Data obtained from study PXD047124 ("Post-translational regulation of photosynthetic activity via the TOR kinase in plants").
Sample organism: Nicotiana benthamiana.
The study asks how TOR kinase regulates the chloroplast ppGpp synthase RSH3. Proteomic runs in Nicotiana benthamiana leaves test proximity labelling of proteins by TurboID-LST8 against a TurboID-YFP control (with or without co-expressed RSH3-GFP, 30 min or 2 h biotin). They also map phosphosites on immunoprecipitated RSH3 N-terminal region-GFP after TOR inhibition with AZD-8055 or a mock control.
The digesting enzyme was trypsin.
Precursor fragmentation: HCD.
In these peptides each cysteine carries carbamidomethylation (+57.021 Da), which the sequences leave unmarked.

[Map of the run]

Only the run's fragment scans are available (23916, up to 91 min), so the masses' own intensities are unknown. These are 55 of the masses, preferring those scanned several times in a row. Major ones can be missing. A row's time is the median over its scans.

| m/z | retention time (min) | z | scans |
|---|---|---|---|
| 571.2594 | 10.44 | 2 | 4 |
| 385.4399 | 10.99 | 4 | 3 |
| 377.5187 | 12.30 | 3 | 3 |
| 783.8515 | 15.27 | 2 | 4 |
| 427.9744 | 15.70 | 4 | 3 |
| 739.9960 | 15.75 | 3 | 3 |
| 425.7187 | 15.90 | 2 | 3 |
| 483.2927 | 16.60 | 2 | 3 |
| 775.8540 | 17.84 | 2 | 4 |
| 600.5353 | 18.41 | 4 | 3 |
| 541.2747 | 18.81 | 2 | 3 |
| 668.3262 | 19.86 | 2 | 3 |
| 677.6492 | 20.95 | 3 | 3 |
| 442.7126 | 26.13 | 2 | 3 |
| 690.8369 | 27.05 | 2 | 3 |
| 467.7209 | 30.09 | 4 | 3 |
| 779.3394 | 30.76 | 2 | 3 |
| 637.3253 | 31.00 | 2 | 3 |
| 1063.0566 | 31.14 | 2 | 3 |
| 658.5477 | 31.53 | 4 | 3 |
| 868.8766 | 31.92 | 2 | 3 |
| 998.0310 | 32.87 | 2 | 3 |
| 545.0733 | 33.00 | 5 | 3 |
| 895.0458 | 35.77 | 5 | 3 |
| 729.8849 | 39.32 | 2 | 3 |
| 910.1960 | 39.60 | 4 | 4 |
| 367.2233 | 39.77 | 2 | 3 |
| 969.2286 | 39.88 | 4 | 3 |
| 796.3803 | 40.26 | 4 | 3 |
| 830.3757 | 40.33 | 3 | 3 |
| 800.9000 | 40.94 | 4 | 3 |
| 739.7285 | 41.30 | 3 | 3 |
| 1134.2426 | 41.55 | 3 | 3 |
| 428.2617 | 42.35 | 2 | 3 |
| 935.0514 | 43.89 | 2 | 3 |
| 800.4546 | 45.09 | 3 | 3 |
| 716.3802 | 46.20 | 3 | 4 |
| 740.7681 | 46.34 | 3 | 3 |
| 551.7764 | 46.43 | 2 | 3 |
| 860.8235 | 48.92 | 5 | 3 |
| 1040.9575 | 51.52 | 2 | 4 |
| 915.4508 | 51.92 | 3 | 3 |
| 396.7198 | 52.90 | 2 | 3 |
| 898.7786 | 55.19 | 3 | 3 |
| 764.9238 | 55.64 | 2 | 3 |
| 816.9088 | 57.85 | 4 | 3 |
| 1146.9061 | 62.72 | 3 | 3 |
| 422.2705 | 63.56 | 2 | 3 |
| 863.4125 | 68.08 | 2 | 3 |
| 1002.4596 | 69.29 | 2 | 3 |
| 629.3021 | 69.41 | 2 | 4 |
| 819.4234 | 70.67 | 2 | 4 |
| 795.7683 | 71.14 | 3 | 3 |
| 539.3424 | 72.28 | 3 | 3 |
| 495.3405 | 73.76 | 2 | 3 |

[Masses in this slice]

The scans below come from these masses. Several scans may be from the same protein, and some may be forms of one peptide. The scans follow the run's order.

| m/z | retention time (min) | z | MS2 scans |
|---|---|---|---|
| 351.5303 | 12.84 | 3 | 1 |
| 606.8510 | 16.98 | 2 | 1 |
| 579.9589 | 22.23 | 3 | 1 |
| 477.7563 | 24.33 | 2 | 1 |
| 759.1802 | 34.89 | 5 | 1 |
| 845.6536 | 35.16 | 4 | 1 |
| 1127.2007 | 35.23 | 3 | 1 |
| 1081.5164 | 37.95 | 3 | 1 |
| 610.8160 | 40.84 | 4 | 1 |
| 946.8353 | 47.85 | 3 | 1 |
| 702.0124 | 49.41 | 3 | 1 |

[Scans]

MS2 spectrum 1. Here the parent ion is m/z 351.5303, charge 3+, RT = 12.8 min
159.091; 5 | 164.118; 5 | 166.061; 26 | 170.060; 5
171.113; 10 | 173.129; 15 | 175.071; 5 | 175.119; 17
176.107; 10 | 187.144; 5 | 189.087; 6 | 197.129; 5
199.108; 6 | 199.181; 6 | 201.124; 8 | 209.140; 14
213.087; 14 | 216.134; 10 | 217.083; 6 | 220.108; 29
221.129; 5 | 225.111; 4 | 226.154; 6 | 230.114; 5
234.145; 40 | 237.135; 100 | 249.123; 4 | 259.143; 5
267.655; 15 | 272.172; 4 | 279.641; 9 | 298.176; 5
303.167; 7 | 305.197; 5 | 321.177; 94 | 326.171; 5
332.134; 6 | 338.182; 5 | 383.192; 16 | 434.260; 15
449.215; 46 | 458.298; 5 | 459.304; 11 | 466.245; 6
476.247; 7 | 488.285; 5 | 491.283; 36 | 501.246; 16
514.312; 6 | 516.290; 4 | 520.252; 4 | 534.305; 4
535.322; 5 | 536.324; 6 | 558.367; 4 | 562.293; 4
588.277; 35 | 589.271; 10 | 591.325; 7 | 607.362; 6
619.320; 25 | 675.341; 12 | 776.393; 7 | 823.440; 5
Fragment annotation: none made
ID: unknown

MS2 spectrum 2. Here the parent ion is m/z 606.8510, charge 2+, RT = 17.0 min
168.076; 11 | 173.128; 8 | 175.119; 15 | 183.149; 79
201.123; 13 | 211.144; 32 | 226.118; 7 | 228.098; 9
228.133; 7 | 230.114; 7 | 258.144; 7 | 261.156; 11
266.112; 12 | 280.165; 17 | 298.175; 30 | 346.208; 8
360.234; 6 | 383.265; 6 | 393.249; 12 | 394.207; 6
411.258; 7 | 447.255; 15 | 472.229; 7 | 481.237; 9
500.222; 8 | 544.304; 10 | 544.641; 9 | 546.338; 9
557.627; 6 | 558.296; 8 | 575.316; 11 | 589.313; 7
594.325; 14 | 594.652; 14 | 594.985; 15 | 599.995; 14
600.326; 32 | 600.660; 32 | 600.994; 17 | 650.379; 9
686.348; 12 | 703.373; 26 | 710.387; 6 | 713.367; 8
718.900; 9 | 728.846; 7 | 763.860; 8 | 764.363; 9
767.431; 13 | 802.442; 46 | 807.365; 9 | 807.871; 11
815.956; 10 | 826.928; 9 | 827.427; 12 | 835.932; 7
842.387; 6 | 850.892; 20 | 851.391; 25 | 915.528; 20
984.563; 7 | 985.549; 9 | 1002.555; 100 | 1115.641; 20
Fragment annotation: 346.208 y3 +AQK, 447.255 y4 +T, 575.316 y5 +Q, 703.373 y6 +Q, 802.442 y7 +V, 915.528 y8 +I, 1002.555 y9 +S, 1115.641 y10 +L, 211.144 b2 +PL, 298.175 b3 +S, 411.258 b4 +I, 258.144 y2-NH3, 686.348 y6-NH3, 280.165 b3-H2O, 393.249 b4-H2O, 183.149 a2, 383.265 a4, 173.128 internal LS-CO, 201.123 internal LS, 228.133 internal VQ, 230.114 internal QT
ID: PLSIVQQTAQK
Conf.: 99%
From: Protein ASPARTIC PROTEASE IN GUARD CELL 2-like (LOC104232155, A0A1U7X9I0, Nicotiana sylvestris)

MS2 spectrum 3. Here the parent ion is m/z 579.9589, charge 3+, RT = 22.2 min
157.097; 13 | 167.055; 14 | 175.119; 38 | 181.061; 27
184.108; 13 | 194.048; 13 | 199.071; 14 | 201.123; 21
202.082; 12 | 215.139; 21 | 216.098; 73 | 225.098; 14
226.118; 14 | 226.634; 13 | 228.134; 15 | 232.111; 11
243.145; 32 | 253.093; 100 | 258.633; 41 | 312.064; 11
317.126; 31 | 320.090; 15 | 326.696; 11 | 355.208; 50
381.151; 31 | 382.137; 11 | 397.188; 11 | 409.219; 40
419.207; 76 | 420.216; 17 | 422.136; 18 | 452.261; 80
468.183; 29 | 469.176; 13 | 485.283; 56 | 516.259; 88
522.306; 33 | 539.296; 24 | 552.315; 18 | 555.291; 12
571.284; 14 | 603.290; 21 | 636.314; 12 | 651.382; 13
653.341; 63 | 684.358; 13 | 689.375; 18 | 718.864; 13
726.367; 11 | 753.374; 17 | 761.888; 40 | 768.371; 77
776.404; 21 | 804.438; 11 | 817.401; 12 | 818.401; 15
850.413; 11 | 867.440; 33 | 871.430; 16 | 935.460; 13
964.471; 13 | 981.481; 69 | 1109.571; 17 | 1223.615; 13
Fragment annotation: 175.119 y1 +R, 409.219 y3 +YA, 522.306 y4 +I, 653.341 y5 +M, 768.371 y6 +D, 867.440 y7 +V, 981.481 y8 +N, 1109.571 y9 +K, 555.291 y9 2+, 1223.615 y10 +N, 726.367 y12 2+ +DI, 761.888 y13 2+ +A, 216.098 b2 +SQ, 871.430 b8, 636.314 y5-NH3, 850.413 y7-NH3, 753.374 y13-NH3 2+, 817.401 y14-NH3 2+, 199.071 b2-NH3
ID: SQADINKNVDMIYAR
Conf.: 99%
From: Dynamin-related protein 1E-like (LOC104245072, A0A1U7YAG0, Nicotiana sylvestris)

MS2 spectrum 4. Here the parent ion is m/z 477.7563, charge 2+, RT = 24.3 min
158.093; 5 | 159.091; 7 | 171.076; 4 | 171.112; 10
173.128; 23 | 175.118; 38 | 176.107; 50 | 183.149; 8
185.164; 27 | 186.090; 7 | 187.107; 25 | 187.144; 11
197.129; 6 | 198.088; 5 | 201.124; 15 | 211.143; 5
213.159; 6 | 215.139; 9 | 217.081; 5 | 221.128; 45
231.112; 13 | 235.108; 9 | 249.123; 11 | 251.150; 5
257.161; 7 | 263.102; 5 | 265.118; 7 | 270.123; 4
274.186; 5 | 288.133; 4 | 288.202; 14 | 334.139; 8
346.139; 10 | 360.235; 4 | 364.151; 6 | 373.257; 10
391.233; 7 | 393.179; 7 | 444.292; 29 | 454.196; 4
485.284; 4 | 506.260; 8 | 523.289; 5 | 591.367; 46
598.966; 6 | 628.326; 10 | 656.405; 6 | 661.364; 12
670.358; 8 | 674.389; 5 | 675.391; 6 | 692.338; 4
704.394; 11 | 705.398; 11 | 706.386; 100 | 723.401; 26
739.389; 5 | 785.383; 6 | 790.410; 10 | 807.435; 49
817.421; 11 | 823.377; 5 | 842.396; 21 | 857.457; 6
Fragment annotation: 175.118 y1 +R, 274.186 y2 +V, 373.257 y3 +V, 444.292 y4 +A, 591.367 y5 +F, 706.386 y6 +D, 807.435 y7 +T, 249.123 b2 +FT, 364.151 b3 +D, 158.093 y1-NH3, 257.161 y2-NH3, 790.410 y7-NH3, 231.112 b2-H2O, 346.139 b3-H2O, 221.128 a2, 171.112 internal AV, 217.081 internal TD, 235.108 internal DF-CO, 263.102 internal DF, 334.139 internal DFA
ID: FTDFAVVR
Conf.: 99%
From: Dynamin-related protein 1E-like (LOC104245072, A0A1U7YAG0, Nicotiana sylvestris)

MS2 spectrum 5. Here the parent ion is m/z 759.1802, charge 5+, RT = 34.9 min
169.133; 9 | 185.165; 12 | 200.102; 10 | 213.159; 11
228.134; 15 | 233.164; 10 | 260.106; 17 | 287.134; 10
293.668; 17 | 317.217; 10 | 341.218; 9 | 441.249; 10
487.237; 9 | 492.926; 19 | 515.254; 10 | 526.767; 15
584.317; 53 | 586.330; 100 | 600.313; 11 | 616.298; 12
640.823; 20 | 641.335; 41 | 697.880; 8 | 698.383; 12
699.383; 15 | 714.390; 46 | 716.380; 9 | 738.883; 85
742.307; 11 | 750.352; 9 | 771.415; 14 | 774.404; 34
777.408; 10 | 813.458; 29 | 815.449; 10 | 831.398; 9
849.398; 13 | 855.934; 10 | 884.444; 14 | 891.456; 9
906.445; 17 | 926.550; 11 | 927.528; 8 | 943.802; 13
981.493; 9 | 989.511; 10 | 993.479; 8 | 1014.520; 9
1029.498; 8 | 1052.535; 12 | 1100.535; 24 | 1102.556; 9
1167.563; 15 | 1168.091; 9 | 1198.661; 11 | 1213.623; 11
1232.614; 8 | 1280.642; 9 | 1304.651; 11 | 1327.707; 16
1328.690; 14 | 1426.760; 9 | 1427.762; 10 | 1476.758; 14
Fragment annotation: 317.217 y3 +AVK, 1052.535 y9, 526.767 y9 2+, 1167.563 y10 +D, 1280.642 y11 +L, 640.823 y11 2+, 1476.758 y13 +PV, 738.883 y13 2+, 492.926 y13 3+, 774.404 y14 2+ +A, 855.934 y15 2+ +Y, 884.444 y16 2+ +G, 1168.091 y22 2+, 906.445 y25 3+ +MNH, 200.102 b3 +GAA, 287.134 b4 +S, 750.352 b8, 849.398 b9 +V, 831.398 b9-H2O, 1304.651 b26-NH3 2+, 341.218 internal QVI
ID: GAASFTSQVIIMNHPGQIGN(+0.98)GYAPVLDCHTSHIAVK
Conf.: 45%
Could also be: GAASFTSQVIIMNHPGQIGNGYAPVLDCHTSHIAVK as its M+1 isotope (25%); GAASFTSQVIIMNHPGQ(+0.98)IGNGYAPVLDCHTSHIAVK (15%); something unlisted (15%)
From: Elongation factor 1-alpha (P43643, Nicotiana tabacum)

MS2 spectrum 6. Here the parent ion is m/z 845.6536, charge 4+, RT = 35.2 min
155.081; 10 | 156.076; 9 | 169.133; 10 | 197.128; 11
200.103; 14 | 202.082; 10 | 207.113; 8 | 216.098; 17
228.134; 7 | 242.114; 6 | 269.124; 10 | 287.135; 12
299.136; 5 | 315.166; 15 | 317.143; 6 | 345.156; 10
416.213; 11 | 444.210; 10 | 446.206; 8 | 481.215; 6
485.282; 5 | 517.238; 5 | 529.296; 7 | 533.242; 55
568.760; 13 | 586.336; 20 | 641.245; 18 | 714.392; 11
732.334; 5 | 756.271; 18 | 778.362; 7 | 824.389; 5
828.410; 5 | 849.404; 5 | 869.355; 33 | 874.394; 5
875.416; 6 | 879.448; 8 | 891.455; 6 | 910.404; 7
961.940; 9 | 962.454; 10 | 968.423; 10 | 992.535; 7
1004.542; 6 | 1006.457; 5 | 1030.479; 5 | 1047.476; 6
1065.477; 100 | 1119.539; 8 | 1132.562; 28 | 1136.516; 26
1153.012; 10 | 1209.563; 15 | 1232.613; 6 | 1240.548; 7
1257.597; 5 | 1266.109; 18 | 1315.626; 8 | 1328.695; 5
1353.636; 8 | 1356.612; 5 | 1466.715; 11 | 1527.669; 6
Fragment annotation: 156.076 y1 +H, 481.215 y4 +HTS, 641.245 y5 +C, 756.271 y6 +D, 869.355 y7 +L, 968.423 y8 +V, 1065.477 y9 +P, 533.242 y9 2+, 1136.516 y10 +A, 568.760 y10 2+, 1356.612 y12 +GY, 1527.669 y14 +GN, 961.940 y18 2+, 1030.479 y19 2+ +H, 1153.012 y21 2+ +MN, 1209.563 y22 2+ +I, 1266.109 y23 2+ +I, 1315.626 y24 2+ +V, 200.103 b3 +GAA, 287.135 b4 +S, 849.404 b9, 1047.476 y9-H2O, 1257.597 y23-NH3 2+, 269.124 b4-H2O, 517.238 b6-H2O, 732.334 b8-H2O, 155.081 internal PG, 169.133 internal PV-CO, 197.128 internal PV, 216.098 internal SQ, 228.134 internal QV, 299.136 internal TSQ-H2O, 315.166 internal SQV, 317.143 internal TSQ, 416.213 internal TSQV
ID: GAASFTSQVIIMNHPGQIGNGYAPVLDCHTSH
Conf.: 99%
From: Elongation factor 1-alpha (P43643, Nicotiana tabacum)

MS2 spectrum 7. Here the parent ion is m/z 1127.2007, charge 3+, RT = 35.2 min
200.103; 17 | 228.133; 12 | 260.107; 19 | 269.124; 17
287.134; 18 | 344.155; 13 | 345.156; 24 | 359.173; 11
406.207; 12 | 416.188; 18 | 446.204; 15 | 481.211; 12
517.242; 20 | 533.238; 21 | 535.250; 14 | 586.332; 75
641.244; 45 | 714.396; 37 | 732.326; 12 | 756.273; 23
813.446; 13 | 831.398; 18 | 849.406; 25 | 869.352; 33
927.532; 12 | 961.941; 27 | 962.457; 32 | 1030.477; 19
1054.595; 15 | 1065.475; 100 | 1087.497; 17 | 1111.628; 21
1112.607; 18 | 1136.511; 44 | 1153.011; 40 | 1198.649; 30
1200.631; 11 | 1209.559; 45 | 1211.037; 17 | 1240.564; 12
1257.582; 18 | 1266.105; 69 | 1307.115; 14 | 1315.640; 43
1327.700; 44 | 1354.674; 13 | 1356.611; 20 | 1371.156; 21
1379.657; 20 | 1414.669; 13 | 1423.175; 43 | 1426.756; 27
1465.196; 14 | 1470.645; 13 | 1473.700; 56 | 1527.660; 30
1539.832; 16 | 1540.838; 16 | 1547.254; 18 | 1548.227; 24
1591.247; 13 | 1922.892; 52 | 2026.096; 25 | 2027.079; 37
Same neutral mass as scan 6, at another charge and at about the same time. Recurring here: scan 6's y12, y14, y18 2+, y19 2+, y21 2+, y22 2+, y23 2+ and y24 2+.
Fragment annotation: 344.155 y3 +TSH, 481.211 y4 +H, 641.244 y5 +C, 756.273 y6 +D, 869.352 y7 +L, 1065.475 y9 +PV, 533.238 y9 2+, 1136.511 y10 +A, 1356.611 y12 +GY, 1470.645 y13 +N, 1527.660 y14 +G, 1922.892 y18, 961.941 y18 2+, 1030.477 y19 2+ +H, 1087.497 y20 2+ +N, 1153.011 y21 2+ +M, 1209.559 y22 2+ +I, 1266.105 y23 2+ +I, 1315.640 y24 2+ +V, 1379.657 y25 2+ +Q, 1423.175 y26 2+ +S, 1473.700 y27 2+ +T, 1547.254 y28 2+ +F, 200.103 b3 +GAA, 287.134 b4 +S, 535.250 b6 +FT, 849.406 b9 +SQV, 1257.582 y23-NH3 2+, 1307.115 y24-NH3 2+, 1371.156 y25-NH3 2+, 1414.669 y26-NH3 2+, 1465.196 y27-NH3 2+, 269.124 b4-H2O, 416.188 b5-H2O, 517.242 b6-H2O, 732.326 b8-H2O, 831.398 b9-H2O, 228.133 internal QV, 359.173 internal IMN
ID: GAASFTSQVIIMNHPGQIGNGYAPVLDCHTSH
Conf.: 99%
From: Elongation factor 1-alpha (P43643, Nicotiana tabacum)

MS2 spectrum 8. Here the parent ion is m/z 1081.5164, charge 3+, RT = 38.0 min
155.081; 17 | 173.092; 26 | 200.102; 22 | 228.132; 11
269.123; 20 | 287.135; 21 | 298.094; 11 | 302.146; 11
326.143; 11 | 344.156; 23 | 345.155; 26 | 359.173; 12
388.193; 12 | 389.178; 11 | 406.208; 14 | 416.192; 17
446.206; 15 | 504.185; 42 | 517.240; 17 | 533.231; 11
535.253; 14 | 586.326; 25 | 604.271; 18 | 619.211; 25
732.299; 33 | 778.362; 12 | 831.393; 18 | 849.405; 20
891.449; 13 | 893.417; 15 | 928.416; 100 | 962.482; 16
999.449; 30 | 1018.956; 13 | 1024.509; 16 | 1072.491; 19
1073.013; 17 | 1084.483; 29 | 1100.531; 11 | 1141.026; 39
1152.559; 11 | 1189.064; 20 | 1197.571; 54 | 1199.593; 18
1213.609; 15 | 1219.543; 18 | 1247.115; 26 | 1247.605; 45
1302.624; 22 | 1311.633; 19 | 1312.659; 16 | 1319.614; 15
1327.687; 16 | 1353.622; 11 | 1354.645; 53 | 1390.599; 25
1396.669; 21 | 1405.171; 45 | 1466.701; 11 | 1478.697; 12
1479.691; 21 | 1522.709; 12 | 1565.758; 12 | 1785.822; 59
Against scan 7, the neutral mass is about 137.05 Da lighter. Shared peaks include that scan's b3, b4, b6 and b9. Moved by the same mass: scan 7's y4 to 344.156 (y3 here), y5 to 504.185 (y4 here), y6 to 619.211 (y5 here), y7 to 732.299 (y6 here), y9 to 928.416 (y8 here).
Fragment annotation: 344.156 y3 +HTS, 504.185 y4 +C, 619.211 y5 +D, 732.299 y6 +L, 416.192 y7 2+ +V, 928.416 y8 +P, 999.449 y9 +A, 1219.543 y11 +GY, 1390.599 y13 +GN, 1785.822 y17, 893.417 y17 2+, 1018.956 y19 2+ +NH, 1084.483 y20 2+ +M, 1141.026 y21 2+ +I, 1197.571 y22 2+ +I, 1247.115 y23 2+ +V, 1354.645 y25 2+ +SQ, 1405.171 y26 2+ +T, 1478.697 y27 2+ +F, 200.102 b3 +GAA, 287.135 b4 +S, 535.253 b6 +FT, 849.405 b9 +SQV, 962.482 b10 +I, 1312.659 b26 2+, 326.143 y3-H2O, 1189.064 y22-NH3 2+, 1302.624 y24-NH3 2+, 1396.669 y26-NH3 2+, 269.123 b4-H2O, 517.240 b6-H2O, 604.271 b7-H2O, 831.393 b9-H2O, 1247.605 b25-NH3 2+, 155.081 internal PG, 228.132 internal QV, 298.094 internal CH, 359.173 internal IMN, 389.178 internal GYAP
ID: GAASFTSQVIIMNHPGQIGNGYAPVLDCHTS
Conf.: 99%
From: Elongation factor 1-alpha (P43643, Nicotiana tabacum)

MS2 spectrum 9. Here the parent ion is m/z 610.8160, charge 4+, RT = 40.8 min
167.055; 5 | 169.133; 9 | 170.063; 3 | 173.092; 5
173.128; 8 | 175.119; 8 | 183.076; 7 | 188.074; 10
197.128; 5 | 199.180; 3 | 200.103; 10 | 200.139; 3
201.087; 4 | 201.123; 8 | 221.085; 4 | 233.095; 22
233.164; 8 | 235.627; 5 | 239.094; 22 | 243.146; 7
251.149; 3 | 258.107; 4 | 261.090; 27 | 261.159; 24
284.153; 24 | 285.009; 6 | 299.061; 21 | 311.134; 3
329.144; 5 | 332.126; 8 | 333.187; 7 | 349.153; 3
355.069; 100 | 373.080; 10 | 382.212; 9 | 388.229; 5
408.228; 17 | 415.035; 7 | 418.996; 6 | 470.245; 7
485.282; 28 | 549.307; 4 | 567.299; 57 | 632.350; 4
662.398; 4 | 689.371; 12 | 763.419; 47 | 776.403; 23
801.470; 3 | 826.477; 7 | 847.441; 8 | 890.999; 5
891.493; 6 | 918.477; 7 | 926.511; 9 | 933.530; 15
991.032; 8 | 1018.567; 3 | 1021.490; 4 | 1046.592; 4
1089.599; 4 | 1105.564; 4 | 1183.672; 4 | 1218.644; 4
Fragment annotation: 175.119 y1 +R, 333.187 y3 +SA, 470.245 y4 +H, 235.627 y4 2+, 567.299 y5 +P, 284.153 y5 2+, 763.419 y7 +PV, 382.212 y7 2+, 933.530 y9 +GI, 1183.672 y11 +HL, 826.477 y15 2+, 890.999 y16 2+ +E, 926.511 y17 2+ +A, 991.032 y18 2+ +E, 261.090 b2 +ME, 332.126 b3 +A, 233.095 a2, 311.134 internal EAQ-H2O, 329.144 internal EAQ, 891.493 y16 2+ isotope
ID: MEAQEAENLLQHLGIPVPHSAR
Conf.: 99%
From: Uncharacterized protein LOC107827682 isoform X1 (LOC107827682, A0AC58SR09, Nicotiana tabacum)

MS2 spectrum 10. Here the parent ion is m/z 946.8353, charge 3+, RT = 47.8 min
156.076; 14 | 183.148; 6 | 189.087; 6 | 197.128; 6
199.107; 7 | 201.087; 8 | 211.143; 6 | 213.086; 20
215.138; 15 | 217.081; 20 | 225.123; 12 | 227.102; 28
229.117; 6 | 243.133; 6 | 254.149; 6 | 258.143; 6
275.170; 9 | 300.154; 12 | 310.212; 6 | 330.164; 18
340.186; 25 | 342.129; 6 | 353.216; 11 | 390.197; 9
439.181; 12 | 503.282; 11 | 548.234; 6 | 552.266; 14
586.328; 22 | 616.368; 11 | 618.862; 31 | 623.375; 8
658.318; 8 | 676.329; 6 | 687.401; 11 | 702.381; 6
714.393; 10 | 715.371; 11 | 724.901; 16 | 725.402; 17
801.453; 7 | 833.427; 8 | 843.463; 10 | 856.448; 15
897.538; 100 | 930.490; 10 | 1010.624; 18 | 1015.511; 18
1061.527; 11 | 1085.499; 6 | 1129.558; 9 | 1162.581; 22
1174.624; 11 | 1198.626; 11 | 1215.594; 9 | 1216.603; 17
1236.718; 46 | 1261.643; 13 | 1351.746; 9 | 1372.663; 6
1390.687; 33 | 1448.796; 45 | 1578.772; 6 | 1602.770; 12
Fragment annotation: 275.170 y2 +QK, 390.197 y3 +D, 503.282 y4 +L, 616.368 y5 +L, 687.401 y6 +A, 897.538 y8 +PL, 1010.624 y9 +L, 1236.718 y11 +PE, 618.862 y11 2+, 1351.746 y12 +D, 1448.796 y13 +P, 724.901 y13 2+, 217.081 b2 +SE, 330.164 b3 +I, 548.234 b5 +MS, 676.329 b6 +K, 1015.511 b9 +PEL, 1162.581 b10 +F, 1261.643 b11 +V, 1390.687 b12 +E, 1602.770 b14 +PD, 258.143 y2-NH3, 658.318 b6-H2O, 189.087 a2, 183.148 internal LP-CO, 199.107 internal PE-CO, 211.143 internal LP, 213.086 internal PD, 215.138 internal EI-CO, 225.123 internal EI-H2O, 227.102 internal PE, 229.117 internal VE, 243.133 internal EI, 340.186 internal PEL, 342.129 internal EPD, 439.181 internal EPDP, 552.266 internal PDPEL, 623.375 internal PLALLD, 725.402 y13 2+ isotope
ID: SEIMSKPELFVEPDPELPLALLDQK
Conf.: 99%
From: Uncharacterized protein LOC107827682 isoform X1 (LOC107827682, A0AC58SR09, Nicotiana tabacum)

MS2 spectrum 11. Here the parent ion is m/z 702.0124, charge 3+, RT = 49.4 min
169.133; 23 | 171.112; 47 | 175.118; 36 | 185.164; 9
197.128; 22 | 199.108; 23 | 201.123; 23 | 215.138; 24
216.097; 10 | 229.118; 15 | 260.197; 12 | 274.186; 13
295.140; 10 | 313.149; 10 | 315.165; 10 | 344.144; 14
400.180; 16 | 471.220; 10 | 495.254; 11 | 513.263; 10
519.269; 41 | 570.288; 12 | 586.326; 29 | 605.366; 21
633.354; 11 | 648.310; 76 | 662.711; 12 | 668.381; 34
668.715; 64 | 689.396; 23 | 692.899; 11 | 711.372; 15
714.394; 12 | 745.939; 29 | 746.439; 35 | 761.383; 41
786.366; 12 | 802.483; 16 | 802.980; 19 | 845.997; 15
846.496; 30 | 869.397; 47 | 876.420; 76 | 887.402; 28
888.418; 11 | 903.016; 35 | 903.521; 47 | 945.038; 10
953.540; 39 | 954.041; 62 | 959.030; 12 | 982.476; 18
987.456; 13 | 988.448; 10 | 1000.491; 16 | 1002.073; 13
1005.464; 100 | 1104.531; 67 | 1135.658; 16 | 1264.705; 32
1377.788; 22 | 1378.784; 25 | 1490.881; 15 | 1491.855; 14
Fragment annotation: 175.118 y1 +R, 274.186 y2 +V, 519.269 y4 +NM, 648.310 y5 +E, 876.420 y7 +DI, 1005.464 y8 +E, 1104.531 y9 +V, 171.112 b2 +VA, 570.288 b6, 786.366 b8 +SE, 887.402 b9 +T, 1000.491 b10 +I, 987.456 y8-H2O, 869.397 b9-H2O, 982.476 b10-H2O, 344.144 internal VED, 400.180 internal VDGQ
ID: VAVDGQSETIVEDIENMVR
Conf.: 99%
From: Dynamin-related protein 1E-like (LOC104245072, A0A1U7YAG0, Nicotiana sylvestris)
Looks chimeric with: VPTNSLLIENFLRPFTLK, 3+, precursor 701.41. Ions: 197.128 b2, 260.197 y2, 605.366 y5, 1135.658 y9, 1264.705 y10, 1377.788 y11

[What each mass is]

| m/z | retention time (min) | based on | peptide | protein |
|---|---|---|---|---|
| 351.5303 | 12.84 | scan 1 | unknown | - |
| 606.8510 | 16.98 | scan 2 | PLSIVQQTAQK | Protein ASPARTIC PROTEASE IN GUARD CELL 2-like (A0A1U7X9I0) |
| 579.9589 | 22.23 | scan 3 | SQADINKNVDMIYAR | Dynamin-related protein 1E-like (A0A1U7YAG0) |
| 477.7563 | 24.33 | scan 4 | FTDFAVVR | Dynamin-related protein 1E-like (A0A1U7YAG0) |
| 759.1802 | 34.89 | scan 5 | GAASFTSQVIIMNHPGQIGN(+0.98)GYAPVLDCHTSHIAVK (modification uncertain) | Elongation factor 1-alpha (P43643) |
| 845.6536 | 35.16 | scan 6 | GAASFTSQVIIMNHPGQIGNGYAPVLDCHTSH | Elongation factor 1-alpha (P43643) |
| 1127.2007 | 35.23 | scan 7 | GAASFTSQVIIMNHPGQIGNGYAPVLDCHTSH | Elongation factor 1-alpha (P43643) |
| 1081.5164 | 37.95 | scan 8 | GAASFTSQVIIMNHPGQIGNGYAPVLDCHTS | Elongation factor 1-alpha (P43643) |
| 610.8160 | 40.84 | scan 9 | MEAQEAENLLQHLGIPVPHSAR | Uncharacterized protein LOC107827682 isoform X1 (A0AC58SR09) |
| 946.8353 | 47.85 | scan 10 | SEIMSKPELFVEPDPELPLALLDQK | Uncharacterized protein LOC107827682 isoform X1 (A0AC58SR09) |
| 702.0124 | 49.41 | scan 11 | VAVDGQSETIVEDIENMVR | Dynamin-related protein 1E-like (A0A1U7YAG0) |

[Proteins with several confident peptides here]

- Scans 3, 4 and 11: 3 peptides of Dynamin-related protein 1E-like (LOC104245072, A0A1U7YAG0, Nicotiana sylvestris). These scans cover residues 98-105, 150-168 and 245-259 of its 614 residues.
- Scans 5, 6, 7 and 8: 3 peptides of Elongation factor 1-alpha (P43643, Nicotiana tabacum). These scans cover residues 324-359 of its 447 residues.
- Scans 9 and 10: 2 peptides of Uncharacterized protein LOC107827682 isoform X1 (LOC107827682, A0AC58SR09, Nicotiana tabacum). These scans cover residues 121-142 and 319-343 of its 626 residues.